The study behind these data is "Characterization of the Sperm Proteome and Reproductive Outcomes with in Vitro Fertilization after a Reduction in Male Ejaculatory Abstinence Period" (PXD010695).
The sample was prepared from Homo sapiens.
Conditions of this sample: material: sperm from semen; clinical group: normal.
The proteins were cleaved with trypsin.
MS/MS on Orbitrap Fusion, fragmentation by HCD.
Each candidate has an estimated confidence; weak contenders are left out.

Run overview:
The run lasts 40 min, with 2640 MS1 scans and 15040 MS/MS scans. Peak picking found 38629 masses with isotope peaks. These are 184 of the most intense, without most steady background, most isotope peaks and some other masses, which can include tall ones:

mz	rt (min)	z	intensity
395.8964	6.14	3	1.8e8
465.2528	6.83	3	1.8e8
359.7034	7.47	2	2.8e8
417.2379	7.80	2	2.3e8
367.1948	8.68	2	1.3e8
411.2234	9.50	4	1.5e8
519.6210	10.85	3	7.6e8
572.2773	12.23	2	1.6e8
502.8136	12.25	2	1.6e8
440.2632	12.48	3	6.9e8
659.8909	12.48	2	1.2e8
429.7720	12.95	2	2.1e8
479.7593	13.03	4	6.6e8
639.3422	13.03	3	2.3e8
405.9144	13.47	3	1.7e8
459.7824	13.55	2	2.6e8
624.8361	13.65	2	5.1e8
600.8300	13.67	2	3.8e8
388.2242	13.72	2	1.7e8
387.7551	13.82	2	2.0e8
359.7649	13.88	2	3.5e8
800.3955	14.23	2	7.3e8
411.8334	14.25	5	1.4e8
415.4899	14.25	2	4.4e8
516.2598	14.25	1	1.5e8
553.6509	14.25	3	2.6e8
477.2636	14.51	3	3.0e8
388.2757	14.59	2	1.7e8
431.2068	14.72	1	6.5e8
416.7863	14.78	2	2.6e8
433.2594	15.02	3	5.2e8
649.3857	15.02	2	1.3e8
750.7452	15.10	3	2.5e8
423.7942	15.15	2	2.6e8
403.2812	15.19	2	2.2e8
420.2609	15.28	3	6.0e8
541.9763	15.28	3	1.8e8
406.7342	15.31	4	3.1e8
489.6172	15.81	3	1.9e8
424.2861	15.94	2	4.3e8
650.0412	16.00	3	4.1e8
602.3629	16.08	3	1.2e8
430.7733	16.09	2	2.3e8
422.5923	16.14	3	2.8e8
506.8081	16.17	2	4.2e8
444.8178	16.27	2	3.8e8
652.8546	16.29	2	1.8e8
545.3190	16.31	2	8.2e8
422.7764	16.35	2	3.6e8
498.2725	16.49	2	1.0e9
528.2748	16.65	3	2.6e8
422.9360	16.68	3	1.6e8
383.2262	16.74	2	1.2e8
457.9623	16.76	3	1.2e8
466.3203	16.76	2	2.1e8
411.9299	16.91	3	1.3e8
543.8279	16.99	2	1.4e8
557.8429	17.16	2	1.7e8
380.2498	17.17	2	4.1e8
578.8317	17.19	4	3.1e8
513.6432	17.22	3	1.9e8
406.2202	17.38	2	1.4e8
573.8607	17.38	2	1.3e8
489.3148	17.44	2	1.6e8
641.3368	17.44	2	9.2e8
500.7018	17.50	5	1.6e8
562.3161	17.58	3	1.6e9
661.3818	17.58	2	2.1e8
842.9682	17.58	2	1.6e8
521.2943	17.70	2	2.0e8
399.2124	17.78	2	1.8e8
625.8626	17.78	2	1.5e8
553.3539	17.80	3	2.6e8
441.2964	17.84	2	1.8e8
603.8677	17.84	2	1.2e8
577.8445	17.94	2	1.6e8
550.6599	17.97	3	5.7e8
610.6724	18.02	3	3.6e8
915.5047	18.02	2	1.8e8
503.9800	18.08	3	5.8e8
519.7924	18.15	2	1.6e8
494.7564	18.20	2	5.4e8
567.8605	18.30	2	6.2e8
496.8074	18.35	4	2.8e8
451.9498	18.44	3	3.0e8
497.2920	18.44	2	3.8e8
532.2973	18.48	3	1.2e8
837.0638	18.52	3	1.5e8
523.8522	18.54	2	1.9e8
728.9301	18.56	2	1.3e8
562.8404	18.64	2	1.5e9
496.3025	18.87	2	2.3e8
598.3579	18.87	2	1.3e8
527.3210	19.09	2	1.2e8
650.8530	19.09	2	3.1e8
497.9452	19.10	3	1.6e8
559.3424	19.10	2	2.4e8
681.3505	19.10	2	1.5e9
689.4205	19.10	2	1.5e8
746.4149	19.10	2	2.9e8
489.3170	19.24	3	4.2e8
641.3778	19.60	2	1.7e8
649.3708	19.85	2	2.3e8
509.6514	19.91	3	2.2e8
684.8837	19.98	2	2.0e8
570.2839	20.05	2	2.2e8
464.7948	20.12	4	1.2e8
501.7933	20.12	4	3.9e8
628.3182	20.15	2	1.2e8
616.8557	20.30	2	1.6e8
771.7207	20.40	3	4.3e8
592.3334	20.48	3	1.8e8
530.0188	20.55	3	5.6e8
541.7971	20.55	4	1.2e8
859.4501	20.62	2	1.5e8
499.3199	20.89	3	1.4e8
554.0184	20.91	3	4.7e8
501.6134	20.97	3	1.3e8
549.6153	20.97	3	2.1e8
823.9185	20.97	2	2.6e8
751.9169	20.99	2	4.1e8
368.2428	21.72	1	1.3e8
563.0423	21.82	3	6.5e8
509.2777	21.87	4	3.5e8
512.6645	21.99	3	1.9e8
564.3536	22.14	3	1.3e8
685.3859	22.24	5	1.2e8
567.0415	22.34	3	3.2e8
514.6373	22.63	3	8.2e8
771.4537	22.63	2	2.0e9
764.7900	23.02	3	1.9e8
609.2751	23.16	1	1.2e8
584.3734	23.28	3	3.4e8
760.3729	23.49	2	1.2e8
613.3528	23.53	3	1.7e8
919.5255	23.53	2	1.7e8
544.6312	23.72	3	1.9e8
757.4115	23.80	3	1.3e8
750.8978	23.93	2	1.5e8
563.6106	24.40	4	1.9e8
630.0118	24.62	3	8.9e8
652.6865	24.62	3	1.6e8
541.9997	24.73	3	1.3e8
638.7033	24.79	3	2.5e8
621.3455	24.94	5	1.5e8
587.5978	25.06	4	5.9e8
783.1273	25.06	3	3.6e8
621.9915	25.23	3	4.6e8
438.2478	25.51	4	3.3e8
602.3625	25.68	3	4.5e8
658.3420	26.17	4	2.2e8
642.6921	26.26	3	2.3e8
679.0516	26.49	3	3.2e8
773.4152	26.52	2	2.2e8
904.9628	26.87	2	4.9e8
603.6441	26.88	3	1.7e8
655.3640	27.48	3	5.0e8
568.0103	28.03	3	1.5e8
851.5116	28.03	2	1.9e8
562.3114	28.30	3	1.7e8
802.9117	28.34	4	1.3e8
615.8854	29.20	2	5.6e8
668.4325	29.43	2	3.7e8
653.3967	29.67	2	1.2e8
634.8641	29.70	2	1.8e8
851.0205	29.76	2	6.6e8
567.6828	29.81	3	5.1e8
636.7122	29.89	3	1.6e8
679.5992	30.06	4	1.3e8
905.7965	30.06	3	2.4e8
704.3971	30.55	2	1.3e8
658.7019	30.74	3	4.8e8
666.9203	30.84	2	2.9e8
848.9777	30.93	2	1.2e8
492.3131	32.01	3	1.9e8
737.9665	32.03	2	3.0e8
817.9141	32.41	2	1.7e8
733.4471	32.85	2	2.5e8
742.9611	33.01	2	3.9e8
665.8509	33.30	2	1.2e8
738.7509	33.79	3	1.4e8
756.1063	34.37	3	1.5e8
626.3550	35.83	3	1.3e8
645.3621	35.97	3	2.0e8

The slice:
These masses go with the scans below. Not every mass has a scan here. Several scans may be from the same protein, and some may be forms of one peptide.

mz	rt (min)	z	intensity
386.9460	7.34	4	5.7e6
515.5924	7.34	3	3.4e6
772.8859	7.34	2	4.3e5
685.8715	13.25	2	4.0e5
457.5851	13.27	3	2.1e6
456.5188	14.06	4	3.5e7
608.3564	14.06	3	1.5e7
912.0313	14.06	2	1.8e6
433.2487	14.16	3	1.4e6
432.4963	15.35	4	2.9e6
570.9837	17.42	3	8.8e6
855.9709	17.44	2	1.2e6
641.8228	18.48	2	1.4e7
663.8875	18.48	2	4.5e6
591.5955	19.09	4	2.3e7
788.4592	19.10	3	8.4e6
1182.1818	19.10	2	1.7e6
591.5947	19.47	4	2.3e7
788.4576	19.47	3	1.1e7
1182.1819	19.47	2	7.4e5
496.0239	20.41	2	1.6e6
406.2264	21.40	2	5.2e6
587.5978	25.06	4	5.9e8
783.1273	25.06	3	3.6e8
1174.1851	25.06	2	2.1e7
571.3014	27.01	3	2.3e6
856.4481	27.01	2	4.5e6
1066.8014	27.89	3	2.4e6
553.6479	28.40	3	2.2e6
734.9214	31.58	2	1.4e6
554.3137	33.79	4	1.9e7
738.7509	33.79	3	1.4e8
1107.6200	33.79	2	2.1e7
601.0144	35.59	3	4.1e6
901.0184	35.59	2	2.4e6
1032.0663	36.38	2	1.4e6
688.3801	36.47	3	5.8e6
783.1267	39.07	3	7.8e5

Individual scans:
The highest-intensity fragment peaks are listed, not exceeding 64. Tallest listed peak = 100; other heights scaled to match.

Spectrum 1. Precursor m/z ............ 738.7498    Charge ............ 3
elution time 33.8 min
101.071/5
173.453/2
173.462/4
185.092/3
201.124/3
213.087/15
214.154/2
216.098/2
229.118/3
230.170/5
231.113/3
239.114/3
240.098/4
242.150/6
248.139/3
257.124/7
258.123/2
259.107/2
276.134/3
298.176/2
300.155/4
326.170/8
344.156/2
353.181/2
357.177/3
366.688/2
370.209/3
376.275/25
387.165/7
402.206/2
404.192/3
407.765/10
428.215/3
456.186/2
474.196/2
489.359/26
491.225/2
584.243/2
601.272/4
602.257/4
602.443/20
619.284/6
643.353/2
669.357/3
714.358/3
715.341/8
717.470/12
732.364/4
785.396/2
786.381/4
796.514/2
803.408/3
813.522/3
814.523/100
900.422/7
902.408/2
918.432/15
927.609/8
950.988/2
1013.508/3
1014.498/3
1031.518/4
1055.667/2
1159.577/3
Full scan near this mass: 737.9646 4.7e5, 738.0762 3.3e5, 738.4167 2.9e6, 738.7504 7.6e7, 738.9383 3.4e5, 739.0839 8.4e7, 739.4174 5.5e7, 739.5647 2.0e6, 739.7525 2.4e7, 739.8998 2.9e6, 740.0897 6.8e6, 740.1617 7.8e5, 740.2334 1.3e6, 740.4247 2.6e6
Annotation:
y(1) +K(+229.16) 376.275
y(2) +L 489.359
y(3) +I 602.443
y(4) +D 717.470
y(5) +P 814.523
y(5)^2+ 407.765
y(6) +L 927.609
y(7) +Q 1055.667
b(2) +QF 276.134
b(3) +Q 404.192
b(4) +S 491.225
b(5) +Q 619.284
b(6) +L 732.364
b(7) +A 803.408
b(8) +D 918.432
b(9) +L 1031.518
b(10) +Q 1159.577
y(5)-H2O 796.514
b(2)-H2O 258.123
b(2)-NH3 259.107
b(3)-NH3 387.165
b(4)-NH3 474.196
b(5)-H2O 601.272
b(5)-NH3 602.257
b(6)-H2O 714.358
b(6)-NH3 715.341
b(7)-H2O 785.396
b(7)-NH3 786.381
b(8)-H2O 900.422
b(9)-H2O 1013.508
b(9)-NH3 1014.498
a(1) 101.071
a(2) 248.139
int. PD-CO 185.092
int. DL-CO 201.124
int. PD 213.087
int. QL-CO 214.154
int. QS 216.098
int. DL 229.118
int. QL 242.150
int. QQ 257.124
int. LAD 300.155
int. LPD 326.170
int. QSQ 344.156
int. DLQ 357.177
int. LQQ 370.209
int. QLAD 428.215
cleaved tag 230.170
First choice: QFQSQLADLQQLPDILK(+229.16) - almost certain, 99%
Source protein: Outer dense fiber protein 2 (ODF2, Q5BJF6)

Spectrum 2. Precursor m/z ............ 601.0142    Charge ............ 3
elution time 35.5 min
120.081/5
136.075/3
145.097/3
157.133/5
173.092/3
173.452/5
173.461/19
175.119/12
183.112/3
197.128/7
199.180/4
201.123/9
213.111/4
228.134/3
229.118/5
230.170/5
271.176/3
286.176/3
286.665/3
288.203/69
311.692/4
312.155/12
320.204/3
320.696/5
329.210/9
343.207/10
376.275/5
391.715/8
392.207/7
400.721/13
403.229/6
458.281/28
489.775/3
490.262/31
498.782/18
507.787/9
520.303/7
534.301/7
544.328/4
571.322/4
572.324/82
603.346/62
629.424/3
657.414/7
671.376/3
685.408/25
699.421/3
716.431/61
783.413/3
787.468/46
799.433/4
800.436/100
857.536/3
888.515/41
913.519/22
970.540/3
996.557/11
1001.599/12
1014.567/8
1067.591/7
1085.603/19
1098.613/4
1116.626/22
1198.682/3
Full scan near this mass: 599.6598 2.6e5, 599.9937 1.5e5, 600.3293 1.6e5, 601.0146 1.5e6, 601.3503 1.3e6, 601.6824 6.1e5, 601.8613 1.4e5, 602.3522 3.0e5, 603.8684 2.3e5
Annotation:
y(1) +R 175.119
y(2) +L 288.203
y(3) +D 403.229
y(4) +S 490.262
y(5) +I 603.346
y(6) +I 716.431
y(7) +A 787.468
y(8) +T 888.515
y(9) +L 1001.599
y(10) +D 1116.626
b(1) +(+229.16)-K(+100.02) 458.281
b(2) +N 572.324
b(2)^2+ 286.665
b(3) +I 685.408
b(3)^2+ 343.207
b(4) +D 800.436
b(4)^2+ 400.721
b(5) +L 913.519
b(6) +T 1014.567
b(6)^2+ 507.787
b(7) +A 1085.603
b(8) +I 1198.682
y(2)-NH3 271.176
y(10)-H2O 1098.613
b(4)-NH3 783.413
b(4)-H2O^2+ 391.715
b(4)-NH3^2+ 392.207
b(6)-H2O 996.557
b(6)-H2O^2+ 498.782
b(7)-H2O 1067.591
b(7)-H2O^2+ 534.301
a(2) 544.328
a(3) 657.414
int. TA-CO 145.097
int. TA 173.092
int. IS-H2O 183.112
int. IS 201.123
int. NI 228.134
int. ID 229.118
int. LTA 286.176
cleaved tag 230.170
First choice: (+229.16)-K(+100.02)NIDLTAIISDLR - highly likely, 90%
Source protein: Outer dense fiber protein 2 (ODF2, Q5BJF6)

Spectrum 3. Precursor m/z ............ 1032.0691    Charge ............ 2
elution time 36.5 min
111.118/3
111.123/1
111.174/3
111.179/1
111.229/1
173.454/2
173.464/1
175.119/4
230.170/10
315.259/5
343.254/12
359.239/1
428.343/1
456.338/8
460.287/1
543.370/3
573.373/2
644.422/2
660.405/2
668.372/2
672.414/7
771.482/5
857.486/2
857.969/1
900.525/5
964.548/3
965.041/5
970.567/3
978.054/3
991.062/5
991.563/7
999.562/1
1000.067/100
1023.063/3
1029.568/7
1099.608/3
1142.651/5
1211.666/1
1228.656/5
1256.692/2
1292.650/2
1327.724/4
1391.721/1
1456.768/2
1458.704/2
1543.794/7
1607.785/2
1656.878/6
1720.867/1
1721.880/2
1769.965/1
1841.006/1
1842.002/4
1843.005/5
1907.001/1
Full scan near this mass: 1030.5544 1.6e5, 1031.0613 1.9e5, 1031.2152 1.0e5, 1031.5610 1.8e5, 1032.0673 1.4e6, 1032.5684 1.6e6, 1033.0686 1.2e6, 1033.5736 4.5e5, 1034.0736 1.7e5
Annotation:
y(1) +R 175.119
y(3) +AL 359.239
y(4) +T 460.287
y(5) +L 573.373
y(6) +S 660.405
y(11) 1292.650
y(12) +V 1391.721
y(14) +SE 1607.785
y(15) +L 1720.867
b(1) +(+229.16)-L 343.254
b(2) +L 456.338
b(3) +S 543.370
b(4) +E 672.414
b(5) +V 771.482
b(6) +E 900.525
b(7) +E 1029.568
b(8) +L 1142.651
b(9) +N 1256.692
y(8)-CH4SO 857.486
y(9)-CH4SO 970.567
y(10)-CH4SO 1099.608
y(11)-CH4SO 1228.656
y(12)-CH4SO 1327.724
y(13)-CH4SO 1456.768
y(14)-CH4SO 1543.794
y(15)-CH4SO 1656.878
a(1) 315.259
a(2) 428.343
a(4) 644.422
precursor-CH4SO^2+ 1000.067
precursor-H2O^2+ 1023.063
cleaved tag 230.170
y(15) iso1 1721.880
First choice: (+229.16)-LLSEVEELNM(+15.99)SLTALR - almost certain, 99%
Source protein: Tektin-4 (TEKT4, Q8WW24)

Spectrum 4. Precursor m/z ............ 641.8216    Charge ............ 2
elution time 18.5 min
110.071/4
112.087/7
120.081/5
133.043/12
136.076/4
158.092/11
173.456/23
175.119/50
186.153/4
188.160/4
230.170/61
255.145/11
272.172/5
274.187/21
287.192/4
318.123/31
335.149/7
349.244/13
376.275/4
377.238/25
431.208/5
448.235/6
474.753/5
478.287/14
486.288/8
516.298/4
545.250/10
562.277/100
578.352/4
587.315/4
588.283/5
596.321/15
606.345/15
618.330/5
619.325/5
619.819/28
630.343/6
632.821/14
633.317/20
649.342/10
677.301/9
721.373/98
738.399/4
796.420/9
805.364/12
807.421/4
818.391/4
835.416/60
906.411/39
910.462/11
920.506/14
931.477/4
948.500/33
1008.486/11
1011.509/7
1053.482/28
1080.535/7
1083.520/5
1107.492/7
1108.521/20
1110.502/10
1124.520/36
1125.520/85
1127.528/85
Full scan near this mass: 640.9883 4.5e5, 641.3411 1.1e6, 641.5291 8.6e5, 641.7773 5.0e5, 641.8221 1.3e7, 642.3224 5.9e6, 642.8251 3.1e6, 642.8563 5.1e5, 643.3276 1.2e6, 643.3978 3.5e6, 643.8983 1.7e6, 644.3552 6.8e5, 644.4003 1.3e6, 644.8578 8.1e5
Annotation:
y(1) +R 175.119
y(2) +C(+57.02) 335.149
y(3) +L 448.235
y(4) +N 562.277
y(5) +D 677.301
y(6) +Q 805.364
y(7) +T 906.411
b(1) +(+229.16)-F 377.238
b(2) +T 478.287
b(3) +Q 606.345
b(4) +D 721.373
b(5) +N 835.416
b(6) +L 948.500
b(7) +C(+57.02) 1108.521
y(1)-NH3 158.092
y(2)-NH3 318.123
y(3)-NH3 431.208
y(4)-NH3 545.250
b(5)-NH3 818.391
b(6)-NH3 931.477
a(1) 349.244
a(3) 578.352
a(5) 807.421
a(6) 920.506
a(7) 1080.535
precursor-H2O^2+ 632.821
precursor-NH3^2+ 633.317
imm. R-NH3 112.087
imm. F 120.081
imm. C(cam) 133.043
cleaved tag 230.170
First choice: (+229.16)-FTQDNLC(+57.02)R - almost certain, 99%
Source protein: Tektin-4 (TEKT4, Q8WW24)

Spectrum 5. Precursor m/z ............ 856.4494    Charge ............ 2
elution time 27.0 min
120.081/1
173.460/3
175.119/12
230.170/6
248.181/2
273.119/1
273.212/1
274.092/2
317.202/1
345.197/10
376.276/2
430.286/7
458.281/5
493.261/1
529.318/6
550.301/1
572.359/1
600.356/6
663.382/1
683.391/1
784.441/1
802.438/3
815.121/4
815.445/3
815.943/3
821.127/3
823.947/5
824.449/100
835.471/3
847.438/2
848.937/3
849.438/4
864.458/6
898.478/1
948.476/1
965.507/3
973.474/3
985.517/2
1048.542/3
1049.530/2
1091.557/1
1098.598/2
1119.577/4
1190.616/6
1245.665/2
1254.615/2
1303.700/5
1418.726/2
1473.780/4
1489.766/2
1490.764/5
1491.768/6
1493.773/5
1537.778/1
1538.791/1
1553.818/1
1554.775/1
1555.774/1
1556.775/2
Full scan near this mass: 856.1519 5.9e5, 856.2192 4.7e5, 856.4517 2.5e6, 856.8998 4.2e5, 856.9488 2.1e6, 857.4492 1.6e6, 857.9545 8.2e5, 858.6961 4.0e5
Annotation:
y(1) +R 175.119
y(4) +FID 550.301
y(5) +L 663.382
y(7) +NS 864.458
y(8) +T 965.507
y(11) +AAM(+15.99) 1254.615
b(1) +(+229.16)-D 345.197
b(2) +I 458.281
b(3) +A 529.318
b(4) +A 600.356
b(12) 1537.778
y(2)-NH3 273.119
y(8)-NH3 948.476
y(9)-CH4SO 1048.542
y(10)-CH4SO 1119.577
y(11)-CH4SO 1190.616
y(12)-CH4SO 1303.700
b(5)-CH4SO 683.391
b(6)-CH4SO 784.441
b(7)-CH4SO 898.478
b(8)-CH4SO 985.517
b(9)-CH4SO 1098.598
b(10)-CH4SO 1245.665
b(12)-CH4SO 1473.780
a(1) 317.202
a(2) 430.286
a(4) 572.359
precursor-CH4SO^2+ 824.449
precursor-H2O^2+ 847.438
imm. F 120.081
cleaved tag 230.170
b(12) iso1 1538.791
First choice: (+229.16)-DIAAM(+15.99)TNSLFIDR - almost certain, 99%
Source protein: Tektin-4 (TEKT4, Q8WW24)

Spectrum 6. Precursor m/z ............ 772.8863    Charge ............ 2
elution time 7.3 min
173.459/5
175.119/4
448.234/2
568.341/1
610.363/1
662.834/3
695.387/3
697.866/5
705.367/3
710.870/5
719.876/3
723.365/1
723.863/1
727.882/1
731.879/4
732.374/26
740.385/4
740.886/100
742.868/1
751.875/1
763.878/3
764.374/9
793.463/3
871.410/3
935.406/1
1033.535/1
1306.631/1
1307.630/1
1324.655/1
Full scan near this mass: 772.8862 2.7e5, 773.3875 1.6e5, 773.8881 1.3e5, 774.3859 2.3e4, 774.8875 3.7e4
Annotation:
y(1) +R 175.119
y(3) +LC(+57.02) 448.234
y(7) 935.406
b(3) +(+229.16)-SHR 610.363
y(7)-CH4SO 871.410
b(7)-CH4SO 1033.535
precursor-CH4SO^2+ 740.886
precursor-H2O^2+ 763.878
precursor-NH3^2+ 764.374
First choice: (+229.16)-SHRPNM(+15.99)ELC(+57.02)R - highly likely, 90%
Source protein: Tektin-4 (TEKT4, Q8WW24)

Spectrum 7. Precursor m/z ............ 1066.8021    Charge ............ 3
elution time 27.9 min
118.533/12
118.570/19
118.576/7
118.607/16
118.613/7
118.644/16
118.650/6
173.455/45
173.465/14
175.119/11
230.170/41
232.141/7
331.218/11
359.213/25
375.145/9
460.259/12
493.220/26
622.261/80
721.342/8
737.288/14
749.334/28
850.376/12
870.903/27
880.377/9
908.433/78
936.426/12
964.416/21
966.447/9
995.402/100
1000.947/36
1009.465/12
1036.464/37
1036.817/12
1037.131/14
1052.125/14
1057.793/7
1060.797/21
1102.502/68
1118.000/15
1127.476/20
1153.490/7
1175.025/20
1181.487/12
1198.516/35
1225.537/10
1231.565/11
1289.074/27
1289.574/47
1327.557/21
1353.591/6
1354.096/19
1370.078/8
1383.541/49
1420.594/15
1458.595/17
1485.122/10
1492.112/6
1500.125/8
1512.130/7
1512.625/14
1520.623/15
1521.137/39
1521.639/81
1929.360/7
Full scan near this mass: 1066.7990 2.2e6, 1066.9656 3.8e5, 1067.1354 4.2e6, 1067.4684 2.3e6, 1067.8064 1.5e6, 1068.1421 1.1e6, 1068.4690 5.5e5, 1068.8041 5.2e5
Annotation:
y(1) +R 175.119
y(2) +G 232.141
y(4) +TC(+57.02) 493.220
y(5) +E 622.261
y(6) +D 737.288
y(7) +I 850.376
y(8) +N 964.416
y(9) +Y 1127.476
y(10) +A 1198.516
y(11) +E 1327.557
y(12) +M 1458.595
y(13)^2+ +K(+229.16) 908.433
y(15)^2+ +SD 1009.465
y(16)^2+ +W 1102.502
y(18)^2+ +MD 1225.537
y(20)^2+ +C(+57.02)E 1370.078
y(21)^2+ +T 1420.594
b(1) +(+229.16)-E 359.213
b(2) +T 460.259
b(4) +C(+57.02)E 749.334
b(5) +M 880.377
b(6) +D 995.402
b(7) +W 1181.487
b(9) +SD 1383.541
b(10)^2+ +K(+229.16) 870.903
b(11)^2+ +M 936.426
b(12)^2+ +E 1000.947
b(13)^2+ +A 1036.464
b(14)^2+ +Y 1118.000
b(15)^2+ +N 1175.025
b(16)^2+ +I 1231.565
b(17)^2+ +D 1289.074
b(18)^2+ +E 1353.591
y(3)-NH3 375.145
a(1) 331.218
a(4) 721.342
a(7) 1153.490
precursor-H2O^3+ 1060.797
cleaved tag 230.170
b(17)^2+ iso1 1289.574
b(18)^2+ iso1 1354.096
First choice: (+229.16)-ETC(+57.02)EMDWSDK(+229.16)MEAYNIDETC(+57.02)GR - almost certain, 99%
Source protein: Tektin-4 (TEKT4, Q8WW24)

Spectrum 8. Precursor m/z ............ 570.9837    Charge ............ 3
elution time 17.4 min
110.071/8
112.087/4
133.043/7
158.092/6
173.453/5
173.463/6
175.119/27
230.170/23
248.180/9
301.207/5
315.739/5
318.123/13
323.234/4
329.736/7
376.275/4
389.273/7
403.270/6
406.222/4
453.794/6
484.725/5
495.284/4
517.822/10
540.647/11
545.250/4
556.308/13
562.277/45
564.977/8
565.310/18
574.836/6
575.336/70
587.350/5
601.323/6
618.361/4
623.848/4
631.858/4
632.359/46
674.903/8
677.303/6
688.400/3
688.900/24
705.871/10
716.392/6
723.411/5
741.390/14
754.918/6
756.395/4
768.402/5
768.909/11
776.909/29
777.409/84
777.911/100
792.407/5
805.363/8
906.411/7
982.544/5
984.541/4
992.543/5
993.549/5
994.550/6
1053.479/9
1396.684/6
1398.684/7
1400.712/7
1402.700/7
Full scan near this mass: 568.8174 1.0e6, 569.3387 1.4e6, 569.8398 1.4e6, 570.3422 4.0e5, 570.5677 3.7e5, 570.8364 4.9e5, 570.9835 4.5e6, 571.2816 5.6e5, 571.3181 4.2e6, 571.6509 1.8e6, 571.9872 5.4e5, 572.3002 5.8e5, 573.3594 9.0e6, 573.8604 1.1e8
Compared with scan 4, the neutral mass is about 428.30 Da heavier. Recurring here: that scan's y(1), y(4), y(5), y(6) and y(7).
Annotation:
y(1) +R 175.119
y(4) +NLC(+57.02) 562.277
y(5) +D 677.303
y(6) +Q 805.363
y(7) +T 906.411
y(8) +F 1053.479
y(9)^2+ +K(+229.16) 705.871
b(1) +(+229.16)-A 301.207
b(2)^2+ +K(+229.16) 329.736
b(3)^2+ +F 403.270
b(4)^2+ +T 453.794
b(5)^2+ +Q 517.822
b(6)^2+ +D 575.336
b(7)^2+ +N 632.359
b(8)^2+ +L 688.900
b(9)^2+ +C(+57.02) 768.909
y(1)-NH3 158.092
y(2)-NH3 318.123
y(4)-NH3 545.250
b(7)-NH3^2+ 623.848
precursor-H2O^3+ 564.977
precursor-NH3^3+ 565.310
imm. R-NH3 112.087
imm. C(cam) 133.043
cleaved tag 230.170
First choice: (+229.16)-AK(+229.16)FTQDNLC(+57.02)R - almost certain, 99%
Source protein: Tektin-4 (TEKT4, Q8WW24)

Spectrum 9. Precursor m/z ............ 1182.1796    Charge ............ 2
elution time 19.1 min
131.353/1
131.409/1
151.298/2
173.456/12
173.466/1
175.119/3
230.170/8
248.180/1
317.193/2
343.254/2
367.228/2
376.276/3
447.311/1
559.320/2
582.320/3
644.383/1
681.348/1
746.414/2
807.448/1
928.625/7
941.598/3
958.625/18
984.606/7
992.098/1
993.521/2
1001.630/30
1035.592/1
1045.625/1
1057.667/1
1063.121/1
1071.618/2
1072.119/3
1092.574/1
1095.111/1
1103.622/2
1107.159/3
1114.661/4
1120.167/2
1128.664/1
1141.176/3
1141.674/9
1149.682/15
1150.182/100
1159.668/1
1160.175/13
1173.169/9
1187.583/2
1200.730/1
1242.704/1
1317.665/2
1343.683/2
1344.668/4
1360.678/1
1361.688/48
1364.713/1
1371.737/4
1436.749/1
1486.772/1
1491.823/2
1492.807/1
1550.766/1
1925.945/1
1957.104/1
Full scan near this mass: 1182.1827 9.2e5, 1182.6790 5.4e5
Annotation:
y(1) +R 175.119
y(3) +AA 317.193
y(5) +IE 559.320
y(7) +K(+229.16)E 1045.625
y(8) +N 1159.668
y(11) +DEM(+15.99) 1550.766
b(1) +(+229.16)-I 343.254
b(4) +LK(+229.16)D 928.625
b(5) +E 1057.667
y(9)-CH4SO 1242.704
y(10)-CH4SO 1371.737
y(11)-CH4SO 1486.772
y(13)-CH4SO 1957.104
precursor-CH4SO^2+ 1150.182
precursor-H2O^2+ 1173.169
cleaved tag 230.170
First choice: (+229.16)-ILK(+229.16)DEM(+15.99)NK(+229.16)EIEAAR - highly likely, 90%
Source protein: Outer dense fiber protein 2 (ODF2, Q5BJF6)

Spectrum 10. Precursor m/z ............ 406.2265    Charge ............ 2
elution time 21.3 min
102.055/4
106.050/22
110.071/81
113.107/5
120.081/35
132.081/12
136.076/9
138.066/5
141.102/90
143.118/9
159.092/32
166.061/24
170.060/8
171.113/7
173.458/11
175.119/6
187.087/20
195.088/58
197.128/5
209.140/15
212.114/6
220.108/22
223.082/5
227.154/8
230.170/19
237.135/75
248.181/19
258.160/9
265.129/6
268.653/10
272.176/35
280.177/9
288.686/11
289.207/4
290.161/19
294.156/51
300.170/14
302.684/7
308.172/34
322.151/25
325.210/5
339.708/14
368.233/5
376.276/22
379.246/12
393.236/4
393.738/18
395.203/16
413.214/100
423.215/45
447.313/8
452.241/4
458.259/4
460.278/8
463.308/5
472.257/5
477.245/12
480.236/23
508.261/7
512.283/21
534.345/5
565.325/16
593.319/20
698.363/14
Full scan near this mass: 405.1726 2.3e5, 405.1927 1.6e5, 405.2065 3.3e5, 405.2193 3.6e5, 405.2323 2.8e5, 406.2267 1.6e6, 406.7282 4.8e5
Annotation: none
First choice: unidentified

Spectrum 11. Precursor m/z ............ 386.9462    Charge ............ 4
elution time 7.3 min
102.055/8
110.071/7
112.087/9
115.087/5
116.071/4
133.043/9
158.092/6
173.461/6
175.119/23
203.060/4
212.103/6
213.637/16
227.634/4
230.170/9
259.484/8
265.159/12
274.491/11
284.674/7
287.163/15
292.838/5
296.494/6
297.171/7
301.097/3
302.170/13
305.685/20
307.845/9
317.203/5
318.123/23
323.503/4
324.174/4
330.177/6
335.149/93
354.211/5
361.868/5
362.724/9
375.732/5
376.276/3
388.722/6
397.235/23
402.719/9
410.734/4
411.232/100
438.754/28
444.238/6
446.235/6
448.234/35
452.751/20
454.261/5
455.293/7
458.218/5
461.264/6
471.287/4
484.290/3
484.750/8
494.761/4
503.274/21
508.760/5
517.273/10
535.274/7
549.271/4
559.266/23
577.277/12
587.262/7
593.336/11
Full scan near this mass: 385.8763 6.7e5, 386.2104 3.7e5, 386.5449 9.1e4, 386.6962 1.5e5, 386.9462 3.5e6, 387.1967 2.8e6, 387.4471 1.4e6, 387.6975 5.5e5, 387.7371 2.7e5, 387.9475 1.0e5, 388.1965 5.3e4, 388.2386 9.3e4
Annotation:
y(1) +R 175.119
y(2) +C(+57.02) 335.149
y(3) +L 448.234
y(4) +E 577.277
b(1) +(+229.16)-S 317.203
b(2) +H 454.261
b(2)^2+ 227.634
b(3)^2+ +R 305.685
b(4)^2+ +P 354.211
b(5)^2+ +N 411.232
b(5)^3+ 274.491
b(6)^2+ +M(+15.99) 484.750
b(6)^3+ 323.503
b(7)^2+ +E 549.271
y(1)-NH3 158.092
y(2)-NH3 318.123
y(4)-H2O 559.266
b(3)-NH3 593.336
b(3)-NH3^2+ 297.171
b(5)-NH3^2+ 402.719
int. PN 212.103
imm. E 102.055
imm. H 110.071
imm. R-NH3 112.087
imm. C(cam) 133.043
cleaved tag 230.170
First choice: (+229.16)-SHRPNM(+15.99)ELC(+57.02)R - almost certain, 99%
Source protein: Tektin-4 (TEKT4, Q8WW24)

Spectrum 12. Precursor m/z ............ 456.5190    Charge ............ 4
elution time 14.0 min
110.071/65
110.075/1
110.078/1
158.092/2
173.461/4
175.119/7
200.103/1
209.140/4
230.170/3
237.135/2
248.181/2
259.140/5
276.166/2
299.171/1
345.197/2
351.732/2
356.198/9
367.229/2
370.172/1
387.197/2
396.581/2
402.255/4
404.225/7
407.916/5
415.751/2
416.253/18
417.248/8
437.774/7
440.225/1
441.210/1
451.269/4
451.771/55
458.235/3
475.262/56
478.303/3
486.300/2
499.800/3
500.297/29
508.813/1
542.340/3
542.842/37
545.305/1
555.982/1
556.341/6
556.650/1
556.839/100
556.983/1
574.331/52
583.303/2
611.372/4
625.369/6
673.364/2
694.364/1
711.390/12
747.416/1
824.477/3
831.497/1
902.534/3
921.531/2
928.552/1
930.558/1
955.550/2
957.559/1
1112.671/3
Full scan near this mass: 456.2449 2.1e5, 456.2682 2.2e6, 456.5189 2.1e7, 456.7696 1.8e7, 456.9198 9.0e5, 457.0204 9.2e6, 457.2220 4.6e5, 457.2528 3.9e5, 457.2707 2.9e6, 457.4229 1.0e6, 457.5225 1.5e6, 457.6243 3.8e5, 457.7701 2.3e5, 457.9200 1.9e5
Annotation:
y(1) +R 175.119
y(2) +T 276.166
y(3) +Q 404.225
y(4) +A 475.262
y(5) +V 574.331
y(6) +H 711.390
y(6)^2+ 356.198
y(7) +L 824.477
y(8) +P 921.531
b(1) +(+229.16)-D 345.197
b(2)^2+ +K(+229.16) 351.732
b(3) +E 831.497
b(3)^2+ 416.253
b(4) +A 902.534
b(4)^2+ 451.771
b(5)^2+ +P 500.297
b(6) +L 1112.671
b(6)^2+ 556.839
b(7)^2+ +H 625.369
b(7)^3+ 417.248
y(1)-NH3 158.092
y(2)-NH3 259.140
y(3)-NH3 387.197
y(4)-NH3 458.235
y(6)-NH3 694.364
int. AQ 200.103
int. HV-CO 209.140
int. HV 237.135
int. VAQ 299.171
imm. H 110.071
cleaved tag 230.170
First choice: (+229.16)-DK(+229.16)EAPLHVAQTR - almost certain, 99%
Source protein: Tektin-4 (TEKT4, Q8WW24)

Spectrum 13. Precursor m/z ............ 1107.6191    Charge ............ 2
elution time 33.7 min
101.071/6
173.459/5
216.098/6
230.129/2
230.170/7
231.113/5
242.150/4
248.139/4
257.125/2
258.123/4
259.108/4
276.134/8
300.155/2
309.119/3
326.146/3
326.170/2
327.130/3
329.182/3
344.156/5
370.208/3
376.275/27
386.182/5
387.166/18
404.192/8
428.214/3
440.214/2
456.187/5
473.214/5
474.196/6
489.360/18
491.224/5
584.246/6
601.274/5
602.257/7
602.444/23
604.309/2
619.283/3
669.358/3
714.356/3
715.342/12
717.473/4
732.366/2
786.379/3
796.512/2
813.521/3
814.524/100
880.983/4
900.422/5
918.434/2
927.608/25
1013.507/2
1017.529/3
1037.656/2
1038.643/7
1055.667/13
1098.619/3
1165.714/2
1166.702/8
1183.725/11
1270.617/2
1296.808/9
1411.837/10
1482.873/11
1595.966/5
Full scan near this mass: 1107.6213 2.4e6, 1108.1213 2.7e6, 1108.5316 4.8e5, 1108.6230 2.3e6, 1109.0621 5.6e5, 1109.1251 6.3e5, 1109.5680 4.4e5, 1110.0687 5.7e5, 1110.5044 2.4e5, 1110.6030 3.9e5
The same neutral mass as scan 1, at another charge and at about the same time. Recurring here: scan 1's b(8), y(1), y(2), y(3), y(4), y(5), y(6) and y(7).
Annotation:
y(1) +K(+229.16) 376.275
y(2) +L 489.360
y(3) +I 602.444
y(4) +D 717.473
y(5) +P 814.524
y(6) +L 927.608
y(7) +Q 1055.667
y(8) +Q 1183.725
y(9) +L 1296.808
y(10) +D 1411.837
y(11) +A 1482.873
y(12) +L 1595.966
b(2) +QF 276.134
b(3) +Q 404.192
b(4) +S 491.224
b(5) +Q 619.283
b(6) +L 732.366
b(8) +AD 918.434
y(5)-H2O 796.512
y(7)-H2O 1037.656
y(7)-NH3 1038.643
y(8)-H2O 1165.714
y(8)-NH3 1166.702
b(2)-H2O 258.123
b(2)-NH3 259.108
b(3)-H2O 386.182
b(3)-NH3 387.166
b(4)-H2O 473.214
b(4)-NH3 474.196
b(5)-H2O 601.274
b(5)-NH3 602.257
b(6)-H2O 714.356
b(6)-NH3 715.342
b(7)-NH3 786.379
b(8)-H2O 900.422
b(9)-H2O 1013.507
b(11)-NH3 1270.617
a(1) 101.071
a(2) 248.139
precursor-H2O^2+ 1098.619
int. QS 216.098
int. QL 242.150
int. QQ 257.125
int. LAD 300.155
int. QSQ-H2O 326.146
int. LPD 326.170
int. SQL 329.182
int. QSQ 344.156
int. LQQ 370.208
int. QLAD 428.214
cleaved tag 230.170
First choice: QFQSQLADLQQLPDILK(+229.16) - almost certain, 99%
Source protein: Outer dense fiber protein 2 (ODF2, Q5BJF6)

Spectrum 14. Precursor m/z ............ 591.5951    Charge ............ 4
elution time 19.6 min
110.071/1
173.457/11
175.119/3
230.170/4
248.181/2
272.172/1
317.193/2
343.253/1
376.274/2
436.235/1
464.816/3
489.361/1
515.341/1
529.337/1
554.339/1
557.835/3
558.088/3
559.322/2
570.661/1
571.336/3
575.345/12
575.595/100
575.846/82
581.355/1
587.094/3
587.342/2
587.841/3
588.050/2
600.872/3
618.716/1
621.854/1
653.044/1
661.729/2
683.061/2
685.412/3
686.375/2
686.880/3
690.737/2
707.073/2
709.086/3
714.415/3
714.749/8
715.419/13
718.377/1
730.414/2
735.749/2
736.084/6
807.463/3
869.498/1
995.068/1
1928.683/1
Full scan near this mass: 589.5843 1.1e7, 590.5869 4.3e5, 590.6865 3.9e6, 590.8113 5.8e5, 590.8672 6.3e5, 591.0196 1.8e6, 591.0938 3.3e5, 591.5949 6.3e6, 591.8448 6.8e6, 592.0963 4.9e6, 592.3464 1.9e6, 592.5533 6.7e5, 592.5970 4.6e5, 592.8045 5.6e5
Same neutral mass as scan 9, at another charge and at about the same time. Shared peaks include scan 9's b(1), y(1), y(3) and y(5).
Annotation:
y(1) +R 175.119
y(3) +AA 317.193
y(5) +IE 559.322
y(9)^3+ 436.235
y(10)^2+ +E 718.377
b(1) +(+229.16)-I 343.253
b(4)^2+ +LK(+229.16)D 464.816
b(5)^2+ +E 529.337
b(11)^3+ 683.061
b(13)^3+ +AA 730.414
y(8)-H2O^2+ 571.336
y(10)-CH4SO^2+ 686.375
precursor-CH4SO^4+ 575.595
precursor-H2O^4+ 587.094
precursor-NH3^4+ 587.342
cleaved tag 230.170
precursor-CH4SO^4+ iso1 575.846
y(10)-CH4SO^2+ iso1 686.880
First choice: (+229.16)-ILK(+229.16)DEM(+15.99)NK(+229.16)EIEAAR - highly likely, 90%
Source protein: Outer dense fiber protein 2 (ODF2, Q5BJF6)

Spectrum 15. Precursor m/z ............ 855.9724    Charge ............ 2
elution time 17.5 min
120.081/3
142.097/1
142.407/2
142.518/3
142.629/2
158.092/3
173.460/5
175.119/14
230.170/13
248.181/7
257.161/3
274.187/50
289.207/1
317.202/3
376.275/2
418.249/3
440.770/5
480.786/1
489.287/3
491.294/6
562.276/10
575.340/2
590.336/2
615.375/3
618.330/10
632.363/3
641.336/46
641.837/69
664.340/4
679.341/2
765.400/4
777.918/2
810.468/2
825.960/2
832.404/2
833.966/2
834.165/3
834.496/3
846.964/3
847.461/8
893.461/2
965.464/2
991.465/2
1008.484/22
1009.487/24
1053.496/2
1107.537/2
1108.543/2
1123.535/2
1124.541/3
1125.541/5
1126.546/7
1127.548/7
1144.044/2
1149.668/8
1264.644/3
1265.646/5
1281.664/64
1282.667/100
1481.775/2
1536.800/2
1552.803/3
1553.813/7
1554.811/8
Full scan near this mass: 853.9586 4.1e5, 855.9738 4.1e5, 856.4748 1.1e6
Same neutral mass as scan 8, at another charge and at about the same time. The peaks in common include that scan's b(6)^2+, b(7)^2+, y(1), y(4) and y(8).
Annotation:
y(1) +R 175.119
y(4) +NLC(+57.02) 562.276
y(8) 1053.496
b(6) 1149.668
b(6)^2+ 575.340
b(7)^2+ +N 632.363
b(9) +LC(+57.02) 1536.800
y(1)-NH3 158.092
precursor-H2O^2+ 846.964
precursor-NH3^2+ 847.461
imm. F 120.081
cleaved tag 230.170
First choice: (+229.16)-AK(+229.16)FTQDNLC(+57.02)R - highly likely, 90%
Source protein: Tektin-4 (TEKT4, Q8WW24)

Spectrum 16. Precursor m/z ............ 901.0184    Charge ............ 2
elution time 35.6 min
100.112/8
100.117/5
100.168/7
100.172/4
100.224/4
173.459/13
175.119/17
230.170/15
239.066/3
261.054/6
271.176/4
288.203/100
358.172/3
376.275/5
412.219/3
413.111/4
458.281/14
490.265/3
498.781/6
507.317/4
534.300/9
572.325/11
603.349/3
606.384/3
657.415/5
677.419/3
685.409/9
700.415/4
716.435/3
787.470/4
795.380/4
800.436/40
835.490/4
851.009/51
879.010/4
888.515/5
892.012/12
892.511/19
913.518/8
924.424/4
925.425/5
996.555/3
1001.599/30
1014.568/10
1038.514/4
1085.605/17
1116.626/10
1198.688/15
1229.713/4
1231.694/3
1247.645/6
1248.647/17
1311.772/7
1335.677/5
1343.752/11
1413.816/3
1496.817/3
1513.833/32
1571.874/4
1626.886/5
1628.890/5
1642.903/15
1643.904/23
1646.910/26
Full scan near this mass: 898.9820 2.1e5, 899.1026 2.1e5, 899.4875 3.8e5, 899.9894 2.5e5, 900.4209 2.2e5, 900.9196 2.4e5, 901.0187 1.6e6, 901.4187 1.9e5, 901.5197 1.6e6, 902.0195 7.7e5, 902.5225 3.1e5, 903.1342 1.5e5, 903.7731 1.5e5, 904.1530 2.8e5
Same neutral mass as scan 2, in a different charge state and at about the same time. Shared peaks include scan 2's y(2), y(4), y(5), y(6), y(7), y(8), y(9) and y(10).
Annotation:
y(1) +R 175.119
y(2) +L 288.203
y(4) +SD 490.265
y(5) +I 603.349
y(6) +I 716.435
y(7) +A 787.470
y(8) +T 888.515
y(9) +L 1001.599
y(10) +D 1116.626
y(11) +I 1229.713
y(12) +N 1343.752
b(1) +(+229.16)-K(+100.02) 458.281
b(2) +N 572.325
b(3) +I 685.409
b(4) +D 800.436
b(5) +L 913.518
b(6) +T 1014.568
b(7) +A 1085.605
b(8) +I 1198.688
b(9) +I 1311.772
b(11) +SD 1513.833
y(2)-NH3 271.176
b(6)-H2O 996.555
b(6)-H2O^2+ 498.781
b(7)-H2O^2+ 534.300
b(11)-NH3 1496.817
a(3) 657.415
precursor-H2O^2+ 892.012
precursor-NH3^2+ 892.511
cleaved tag 230.170
First choice: (+229.16)-K(+100.02)NIDLTAIISDLR - highly likely, 90%
Source protein: Outer dense fiber protein 2 (ODF2, Q5BJF6)

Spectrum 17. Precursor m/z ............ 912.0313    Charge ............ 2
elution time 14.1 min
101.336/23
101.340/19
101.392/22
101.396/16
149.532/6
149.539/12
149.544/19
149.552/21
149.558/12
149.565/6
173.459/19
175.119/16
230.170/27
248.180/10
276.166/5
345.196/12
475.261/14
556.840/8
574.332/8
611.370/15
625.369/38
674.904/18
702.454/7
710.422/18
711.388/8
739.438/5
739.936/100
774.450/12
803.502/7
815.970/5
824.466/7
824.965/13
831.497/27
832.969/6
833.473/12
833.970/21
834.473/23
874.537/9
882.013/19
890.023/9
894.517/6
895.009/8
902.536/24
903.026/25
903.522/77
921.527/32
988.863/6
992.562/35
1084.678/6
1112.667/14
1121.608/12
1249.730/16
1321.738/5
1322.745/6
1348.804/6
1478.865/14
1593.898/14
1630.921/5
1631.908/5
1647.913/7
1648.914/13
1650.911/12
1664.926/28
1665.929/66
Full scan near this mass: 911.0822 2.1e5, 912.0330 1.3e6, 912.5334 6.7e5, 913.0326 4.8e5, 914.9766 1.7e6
Same neutral mass as scan 12, at another charge and at about the same time. Shared peaks include that scan's b(7)^2+, y(1), y(2), y(4), y(5), y(6), y(7) and y(8).
Annotation:
y(1) +R 175.119
y(2) +T 276.166
y(4) +AQ 475.261
y(5) +V 574.332
y(6) +H 711.388
y(7) +L 824.466
y(8) +P 921.527
y(9) +A 992.562
y(10) +E 1121.608
y(11) +K(+229.16) 1478.865
y(11)^2+ 739.936
b(1) +(+229.16)-D 345.196
b(2) +K(+229.16) 702.454
b(3) +E 831.497
b(4) +A 902.536
b(6) +PL 1112.667
b(6)^2+ 556.840
b(7) +H 1249.730
b(7)^2+ 625.369
b(8) +V 1348.804
b(8)^2+ 674.904
b(9)^2+ +A 710.422
b(10)^2+ +Q 774.450
b(11)^2+ +T 824.965
b(11)-H2O 1630.921
b(11)-NH3 1631.908
b(11)-H2O^2+ 815.970
a(3) 803.502
a(4) 874.537
a(6) 1084.678
precursor-H2O^2+ 903.026
precursor-NH3^2+ 903.522
cleaved tag 230.170
First choice: (+229.16)-DK(+229.16)EAPLHVAQTR - almost certain, 99%
Source protein: Tektin-4 (TEKT4, Q8WW24)

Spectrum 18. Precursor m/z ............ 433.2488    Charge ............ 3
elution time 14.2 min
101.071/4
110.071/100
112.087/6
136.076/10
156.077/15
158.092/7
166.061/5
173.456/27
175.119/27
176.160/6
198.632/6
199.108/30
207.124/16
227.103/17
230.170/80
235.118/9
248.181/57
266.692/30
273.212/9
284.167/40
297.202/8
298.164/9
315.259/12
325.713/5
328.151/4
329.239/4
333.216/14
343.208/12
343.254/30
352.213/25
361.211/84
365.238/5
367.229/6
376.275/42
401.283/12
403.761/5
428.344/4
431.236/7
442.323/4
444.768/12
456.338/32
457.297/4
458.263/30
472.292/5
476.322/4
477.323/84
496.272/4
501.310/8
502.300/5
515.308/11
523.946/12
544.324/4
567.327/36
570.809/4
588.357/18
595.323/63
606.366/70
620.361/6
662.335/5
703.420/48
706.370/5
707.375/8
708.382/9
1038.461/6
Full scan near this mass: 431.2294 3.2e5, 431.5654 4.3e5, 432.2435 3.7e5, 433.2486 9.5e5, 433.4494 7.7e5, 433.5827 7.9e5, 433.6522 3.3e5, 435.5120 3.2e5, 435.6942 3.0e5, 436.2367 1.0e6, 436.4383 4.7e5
Annotation:
y(1) +K(+229.16) 376.275
y(2) +T 477.323
y(3) +E 606.366
y(4) +P 703.420
y(4)^2+ 352.213
b(1) +(+229.16)-M 361.211
b(2) +P 458.263
b(3) +H 595.323
b(3)^2+ 298.164
y(3)-H2O 588.357
y(4)-H2O^2+ 343.208
a(1) 333.216
a(3) 567.327
int. PE-CO 199.108
int. PH-CO 207.124
int. PE 227.103
int. PH 235.118
int. PET 328.151
imm. H 110.071
cleaved tag 230.170
First choice: (+229.16)-MPHPETK(+229.16) - almost certain, 99%
Source protein: Bifunctional 3'-phosphoadenosine 5'-phosphosulfate synthase 2 (PAPSS2, O95340) (or a close relative)

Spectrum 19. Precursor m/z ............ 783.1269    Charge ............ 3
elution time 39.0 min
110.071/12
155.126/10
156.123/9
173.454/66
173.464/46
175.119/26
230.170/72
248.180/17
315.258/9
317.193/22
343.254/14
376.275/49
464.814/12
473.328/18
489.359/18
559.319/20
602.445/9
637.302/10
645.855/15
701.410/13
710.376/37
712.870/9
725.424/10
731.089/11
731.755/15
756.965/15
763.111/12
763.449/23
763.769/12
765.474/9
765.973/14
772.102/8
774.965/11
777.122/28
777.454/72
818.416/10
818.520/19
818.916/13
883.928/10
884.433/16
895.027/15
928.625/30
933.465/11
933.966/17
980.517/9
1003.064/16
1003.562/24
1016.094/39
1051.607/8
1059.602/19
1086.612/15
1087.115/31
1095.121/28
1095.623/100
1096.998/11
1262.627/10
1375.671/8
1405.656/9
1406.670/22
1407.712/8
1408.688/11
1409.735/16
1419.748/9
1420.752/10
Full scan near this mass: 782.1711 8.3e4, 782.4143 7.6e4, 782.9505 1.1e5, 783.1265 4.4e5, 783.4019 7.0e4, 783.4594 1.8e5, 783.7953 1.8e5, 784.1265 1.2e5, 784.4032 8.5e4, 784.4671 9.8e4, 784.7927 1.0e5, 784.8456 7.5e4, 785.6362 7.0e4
Against scan 9, the neutral mass is about 15.99 Da lighter. Recurring here: scan 9's b(1), b(4), y(1), y(3) and y(5).
Annotation:
y(1) +R 175.119
y(3) +AA 317.193
y(5) +IE 559.319
y(9)^2+ 645.855
y(10) +E 1419.748
y(10)^2+ 710.376
y(13)^2+ +LK(+229.16)D 1003.064
b(1) +(+229.16)-I 343.254
b(4) +LK(+229.16)D 928.625
b(4)^2+ 464.814
b(9)^2+ 895.027
b(11)^2+ +IE 1016.094
b(12)^2+ +A 1051.607
a(1) 315.258
precursor-H2O^3+ 777.122
precursor-NH3^3+ 777.454
cleaved tag 230.170
y(13)^2+ iso1 1003.562
y(10) iso1 1420.752
First choice: (+229.16)-ILK(+229.16)DEMNK(+229.16)EIEAAR - almost certain, 99%
Source protein: Outer dense fiber protein 2 (ODF2, Q5BJF6)

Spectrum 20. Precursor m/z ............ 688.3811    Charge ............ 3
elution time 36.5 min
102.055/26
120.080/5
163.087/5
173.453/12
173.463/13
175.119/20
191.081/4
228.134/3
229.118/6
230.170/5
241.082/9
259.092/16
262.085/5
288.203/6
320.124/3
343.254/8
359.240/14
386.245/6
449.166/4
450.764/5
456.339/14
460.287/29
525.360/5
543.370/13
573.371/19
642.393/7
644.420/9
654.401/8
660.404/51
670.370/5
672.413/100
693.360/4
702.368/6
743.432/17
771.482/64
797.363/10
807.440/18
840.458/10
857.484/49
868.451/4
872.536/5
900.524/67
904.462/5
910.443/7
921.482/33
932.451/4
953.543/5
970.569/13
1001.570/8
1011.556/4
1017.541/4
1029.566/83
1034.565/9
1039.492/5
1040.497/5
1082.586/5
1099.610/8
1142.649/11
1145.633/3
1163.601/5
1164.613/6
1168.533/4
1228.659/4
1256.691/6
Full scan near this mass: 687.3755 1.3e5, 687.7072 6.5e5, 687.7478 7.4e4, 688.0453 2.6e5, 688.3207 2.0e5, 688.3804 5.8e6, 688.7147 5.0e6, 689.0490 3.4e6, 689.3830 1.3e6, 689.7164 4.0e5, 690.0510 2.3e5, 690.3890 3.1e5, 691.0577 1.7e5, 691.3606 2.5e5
The same neutral mass as scan 3, in a different charge state and at about the same time. Shared peaks include scan 3's b(7), b(8), b(9), y(1), y(3), y(4), y(5) and y(6).
Annotation:
y(1) +R 175.119
y(2) +L 288.203
y(3) +A 359.240
y(4) +T 460.287
y(5) +L 573.371
y(6) +S 660.404
y(7) +M(+15.99) 807.440
y(8) +N 921.482
y(9) +L 1034.565
y(10) +E 1163.601
b(1) +(+229.16)-L 343.254
b(2) +L 456.339
b(3) +S 543.370
b(4) +E 672.413
b(5) +V 771.482
b(6) +E 900.524
b(7) +E 1029.566
b(8) +L 1142.649
b(9) +N 1256.691
y(6)-H2O 642.393
y(8)-CH4SO 857.484
y(8)-NH3 904.462
y(9)-CH4SO 970.569
y(9)-NH3 1017.541
y(10)-CH4SO 1099.610
y(11)-CH4SO 1228.659
b(3)-H2O 525.360
b(4)-H2O 654.401
b(7)-H2O 1011.556
a(4) 644.420
a(7) 1001.570
int. LN 228.134
int. EV 229.118
int. EE-H2O 241.082
int. EE 259.092
int. NM(+15.99) 262.085
imm. E 102.055
cleaved tag 230.170
y(10) iso1 1164.613
First choice: (+229.16)-LLSEVEELNM(+15.99)SLTALR - almost certain, 99%
Source protein: Tektin-4 (TEKT4, Q8WW24)

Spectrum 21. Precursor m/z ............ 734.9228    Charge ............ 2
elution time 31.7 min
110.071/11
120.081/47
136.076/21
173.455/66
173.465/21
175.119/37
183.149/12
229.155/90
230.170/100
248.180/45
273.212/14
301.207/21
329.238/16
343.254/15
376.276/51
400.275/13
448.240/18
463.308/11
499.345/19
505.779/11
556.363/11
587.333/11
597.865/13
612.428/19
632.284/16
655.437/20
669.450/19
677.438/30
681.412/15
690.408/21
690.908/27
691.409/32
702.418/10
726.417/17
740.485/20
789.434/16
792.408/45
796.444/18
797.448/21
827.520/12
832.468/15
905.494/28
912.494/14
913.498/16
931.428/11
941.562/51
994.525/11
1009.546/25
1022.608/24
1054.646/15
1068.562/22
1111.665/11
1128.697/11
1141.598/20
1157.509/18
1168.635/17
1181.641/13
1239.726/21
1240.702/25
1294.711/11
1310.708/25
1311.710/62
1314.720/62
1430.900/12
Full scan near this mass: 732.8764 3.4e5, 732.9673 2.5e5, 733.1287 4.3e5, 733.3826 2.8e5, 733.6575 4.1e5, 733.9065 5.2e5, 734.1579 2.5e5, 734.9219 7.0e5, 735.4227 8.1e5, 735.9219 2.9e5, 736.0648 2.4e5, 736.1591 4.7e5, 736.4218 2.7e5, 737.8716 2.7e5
Annotation:
y(1) +R 175.119
y(5) 677.438
y(9) 1168.635
b(1) +(+229.16)-A 301.207
b(5) 792.408
b(6) +L 905.494
b(7) +Y 1068.562
b(8) +L 1181.641
a(1) 273.212
imm. F 120.081
imm. Y 136.076
cleaved tag 230.170
First choice: (+229.16)-AFQTDLYLLR - almost certain, 99%
Source protein: BBSome complex member BBS1 (BBS1, Q8NFJ9)

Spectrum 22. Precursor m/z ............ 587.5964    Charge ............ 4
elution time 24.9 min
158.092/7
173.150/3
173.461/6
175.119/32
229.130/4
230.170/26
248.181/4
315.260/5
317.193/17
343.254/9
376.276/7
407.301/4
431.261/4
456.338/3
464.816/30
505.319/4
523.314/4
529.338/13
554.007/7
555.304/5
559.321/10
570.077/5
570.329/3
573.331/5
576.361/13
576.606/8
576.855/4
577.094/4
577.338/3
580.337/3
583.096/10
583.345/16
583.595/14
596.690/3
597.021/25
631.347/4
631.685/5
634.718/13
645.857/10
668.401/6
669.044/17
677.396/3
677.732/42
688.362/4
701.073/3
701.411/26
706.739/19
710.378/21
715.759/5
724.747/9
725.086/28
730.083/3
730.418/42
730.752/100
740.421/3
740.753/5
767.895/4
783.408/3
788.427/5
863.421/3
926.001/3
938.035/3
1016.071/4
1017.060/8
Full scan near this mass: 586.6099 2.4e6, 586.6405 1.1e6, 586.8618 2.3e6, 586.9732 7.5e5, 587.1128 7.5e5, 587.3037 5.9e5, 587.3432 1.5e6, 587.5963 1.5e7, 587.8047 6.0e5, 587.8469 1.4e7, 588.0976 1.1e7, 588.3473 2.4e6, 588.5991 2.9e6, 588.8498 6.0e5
The same neutral mass as scan 19, in a different charge state, but 14 min earlier. Recurring here: that scan's b(1), b(4)^2+, y(1), y(3), y(5), y(9)^2+ and y(10)^2+.
Annotation:
y(1) +R 175.119
y(3) +AA 317.193
y(5) +IE 559.321
y(6) +E 688.362
y(7)^2+ +K(+229.16) 523.314
y(8)^2+ +N 580.337
y(9)^2+ +M 645.857
y(10)^2+ +E 710.378
y(11)^2+ +D 767.895
y(12)^3+ +K(+229.16) 631.347
y(13)^3+ +L 669.044
b(1) +(+229.16)-I 343.254
b(2) +L 456.338
b(3)^2+ +K(+229.16) 407.301
b(4)^2+ +D 464.816
b(5)^2+ +E 529.338
b(8)^3+ +MNK(+229.16) 554.007
b(9)^3+ +E 597.021
b(10)^3+ +I 634.718
b(11)^3+ +E 677.732
b(12)^3+ +A 701.411
b(13)^3+ +A 725.086
y(1)-NH3 158.092
y(2)-NH3 229.130
a(1) 315.260
precursor-H2O^4+ 583.096
precursor-NH3^4+ 583.345
cleaved tag 230.170
precursor-NH3^4+ iso1 583.595
y(12)^3+ iso1 631.685
First choice: (+229.16)-ILK(+229.16)DEMNK(+229.16)EIEAAR - almost certain, 99%
Source protein: Outer dense fiber protein 2 (ODF2, Q5BJF6)

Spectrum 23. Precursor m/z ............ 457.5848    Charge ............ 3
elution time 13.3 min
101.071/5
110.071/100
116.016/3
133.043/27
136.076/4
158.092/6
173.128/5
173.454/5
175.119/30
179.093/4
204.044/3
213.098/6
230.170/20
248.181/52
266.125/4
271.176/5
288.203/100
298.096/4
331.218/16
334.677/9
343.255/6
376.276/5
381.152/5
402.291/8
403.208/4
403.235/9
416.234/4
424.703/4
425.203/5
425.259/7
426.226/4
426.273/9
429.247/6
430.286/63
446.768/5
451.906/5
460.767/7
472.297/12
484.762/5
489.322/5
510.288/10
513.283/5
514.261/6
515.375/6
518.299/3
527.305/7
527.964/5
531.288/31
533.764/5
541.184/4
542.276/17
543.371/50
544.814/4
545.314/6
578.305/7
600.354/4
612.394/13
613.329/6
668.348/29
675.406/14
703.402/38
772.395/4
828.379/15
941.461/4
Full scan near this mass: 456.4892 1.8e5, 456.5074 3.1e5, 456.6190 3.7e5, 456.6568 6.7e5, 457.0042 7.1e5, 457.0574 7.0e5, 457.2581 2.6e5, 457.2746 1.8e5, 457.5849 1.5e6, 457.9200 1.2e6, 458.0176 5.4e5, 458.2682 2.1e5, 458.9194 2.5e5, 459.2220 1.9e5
Annotation:
y(1) +R 175.119
y(2) +I 288.203
y(4) +QD 531.288
y(5) +H 668.348
y(5)^2+ 334.677
y(6) +C(+57.02) 828.379
y(7) +I 941.461
b(1) +(+229.16)-T 331.218
b(2) +V 430.286
b(3) +I 543.371
b(4) +C(+57.02) 703.402
b(6)^2+ +HQ 484.762
b(7)^2+ +D 542.276
y(1)-NH3 158.092
y(2)-NH3 271.176
y(4)-H2O 513.283
y(4)-NH3 514.261
b(7)-NH3^2+ 533.764
a(2) 402.291
a(3) 515.375
a(4) 675.406
precursor-NH3^3+ 451.906
int. HQ 266.125
int. C(+57.02)H 298.096
int. HQD 381.152
int. C(+57.02)HQD 541.184
imm. Q 101.071
imm. H 110.071
imm. C(cam) 133.043
cleaved tag 230.170
First choice: (+229.16)-TVIC(+57.02)HQDIR - almost certain, 99%
Source protein: R3H and coiled-coil domain-containing protein 1 (R3HCC1, Q9Y3T6)

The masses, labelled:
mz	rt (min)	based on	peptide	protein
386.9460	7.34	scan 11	(+229.16)-SHRPNM(+15.99)ELC(+57.02)R	TEKT4
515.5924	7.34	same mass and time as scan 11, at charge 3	(+229.16)-SHRPNM(+15.99)ELC(+57.02)R	TEKT4
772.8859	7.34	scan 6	(+229.16)-SHRPNM(+15.99)ELC(+57.02)R	TEKT4
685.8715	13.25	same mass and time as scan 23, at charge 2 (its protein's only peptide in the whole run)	(+229.16)-TVIC(+57.02)HQDIR	R3HCC1 (rests on one peptide)
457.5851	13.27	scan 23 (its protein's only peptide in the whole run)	(+229.16)-TVIC(+57.02)HQDIR	R3HCC1 (rests on one peptide)
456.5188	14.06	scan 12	(+229.16)-DK(+229.16)EAPLHVAQTR	TEKT4
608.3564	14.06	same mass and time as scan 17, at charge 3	(+229.16)-DK(+229.16)EAPLHVAQTR	TEKT4
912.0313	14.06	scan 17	(+229.16)-DK(+229.16)EAPLHVAQTR	TEKT4
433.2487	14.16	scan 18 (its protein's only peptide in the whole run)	(+229.16)-MPHPETK(+229.16)	PAPSS2 (or a close relative) (rests on one peptide)
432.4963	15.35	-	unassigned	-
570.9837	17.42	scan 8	(+229.16)-AK(+229.16)FTQDNLC(+57.02)R	TEKT4
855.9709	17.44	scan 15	(+229.16)-AK(+229.16)FTQDNLC(+57.02)R	TEKT4
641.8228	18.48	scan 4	(+229.16)-FTQDNLC(+57.02)R	TEKT4
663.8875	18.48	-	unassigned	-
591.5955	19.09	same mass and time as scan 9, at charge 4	(+229.16)-ILK(+229.16)DEM(+15.99)NK(+229.16)EIEAAR	ODF2
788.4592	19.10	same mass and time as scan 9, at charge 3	(+229.16)-ILK(+229.16)DEM(+15.99)NK(+229.16)EIEAAR	ODF2
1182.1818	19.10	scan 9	(+229.16)-ILK(+229.16)DEM(+15.99)NK(+229.16)EIEAAR	ODF2
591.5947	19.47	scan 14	(+229.16)-ILK(+229.16)DEM(+15.99)NK(+229.16)EIEAAR	ODF2
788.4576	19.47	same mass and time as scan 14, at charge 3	(+229.16)-ILK(+229.16)DEM(+15.99)NK(+229.16)EIEAAR	ODF2
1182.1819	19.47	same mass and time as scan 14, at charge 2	(+229.16)-ILK(+229.16)DEM(+15.99)NK(+229.16)EIEAAR	ODF2
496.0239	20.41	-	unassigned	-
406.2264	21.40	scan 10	unassigned	-
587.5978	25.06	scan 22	(+229.16)-ILK(+229.16)DEMNK(+229.16)EIEAAR	ODF2
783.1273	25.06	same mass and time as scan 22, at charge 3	(+229.16)-ILK(+229.16)DEMNK(+229.16)EIEAAR	ODF2
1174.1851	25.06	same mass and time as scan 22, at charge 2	(+229.16)-ILK(+229.16)DEMNK(+229.16)EIEAAR	ODF2
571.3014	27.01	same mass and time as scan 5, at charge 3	(+229.16)-DIAAM(+15.99)TNSLFIDR	TEKT4
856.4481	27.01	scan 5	(+229.16)-DIAAM(+15.99)TNSLFIDR	TEKT4
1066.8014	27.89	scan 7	(+229.16)-ETC(+57.02)EMDWSDK(+229.16)MEAYNIDETC(+57.02)GR	TEKT4
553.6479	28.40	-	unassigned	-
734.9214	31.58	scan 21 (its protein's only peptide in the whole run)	(+229.16)-AFQTDLYLLR	BBS1 (rests on one peptide)
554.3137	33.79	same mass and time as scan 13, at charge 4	QFQSQLADLQQLPDILK(+229.16)	ODF2
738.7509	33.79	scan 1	QFQSQLADLQQLPDILK(+229.16)	ODF2
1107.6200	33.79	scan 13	QFQSQLADLQQLPDILK(+229.16)	ODF2
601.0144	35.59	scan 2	(+229.16)-K(+100.02)NIDLTAIISDLR	ODF2
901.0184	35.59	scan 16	(+229.16)-K(+100.02)NIDLTAIISDLR	ODF2
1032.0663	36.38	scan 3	(+229.16)-LLSEVEELNM(+15.99)SLTALR	TEKT4
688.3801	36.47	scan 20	(+229.16)-LLSEVEELNM(+15.99)SLTALR	TEKT4
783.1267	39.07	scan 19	(+229.16)-ILK(+229.16)DEMNK(+229.16)EIEAAR	ODF2

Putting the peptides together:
- Scans 1, 2, 9, 13, 14, 16, 19 and 22: 3 peptides of Outer dense fiber protein 2 (ODF2, Q5BJF6). These scans cover residues 573-586, 588-604 and 623-635 of its 829 residues.
- Scans 3, 4, 5, 6, 7, 8, 11, 12, 15, 17 and 20: 7 peptides of Tektin-4 (TEKT4, Q8WW24). These scans cover residues 197-218, 246-255, 333-344, 349-358, 365-380 and 403-415 of its 435 residues.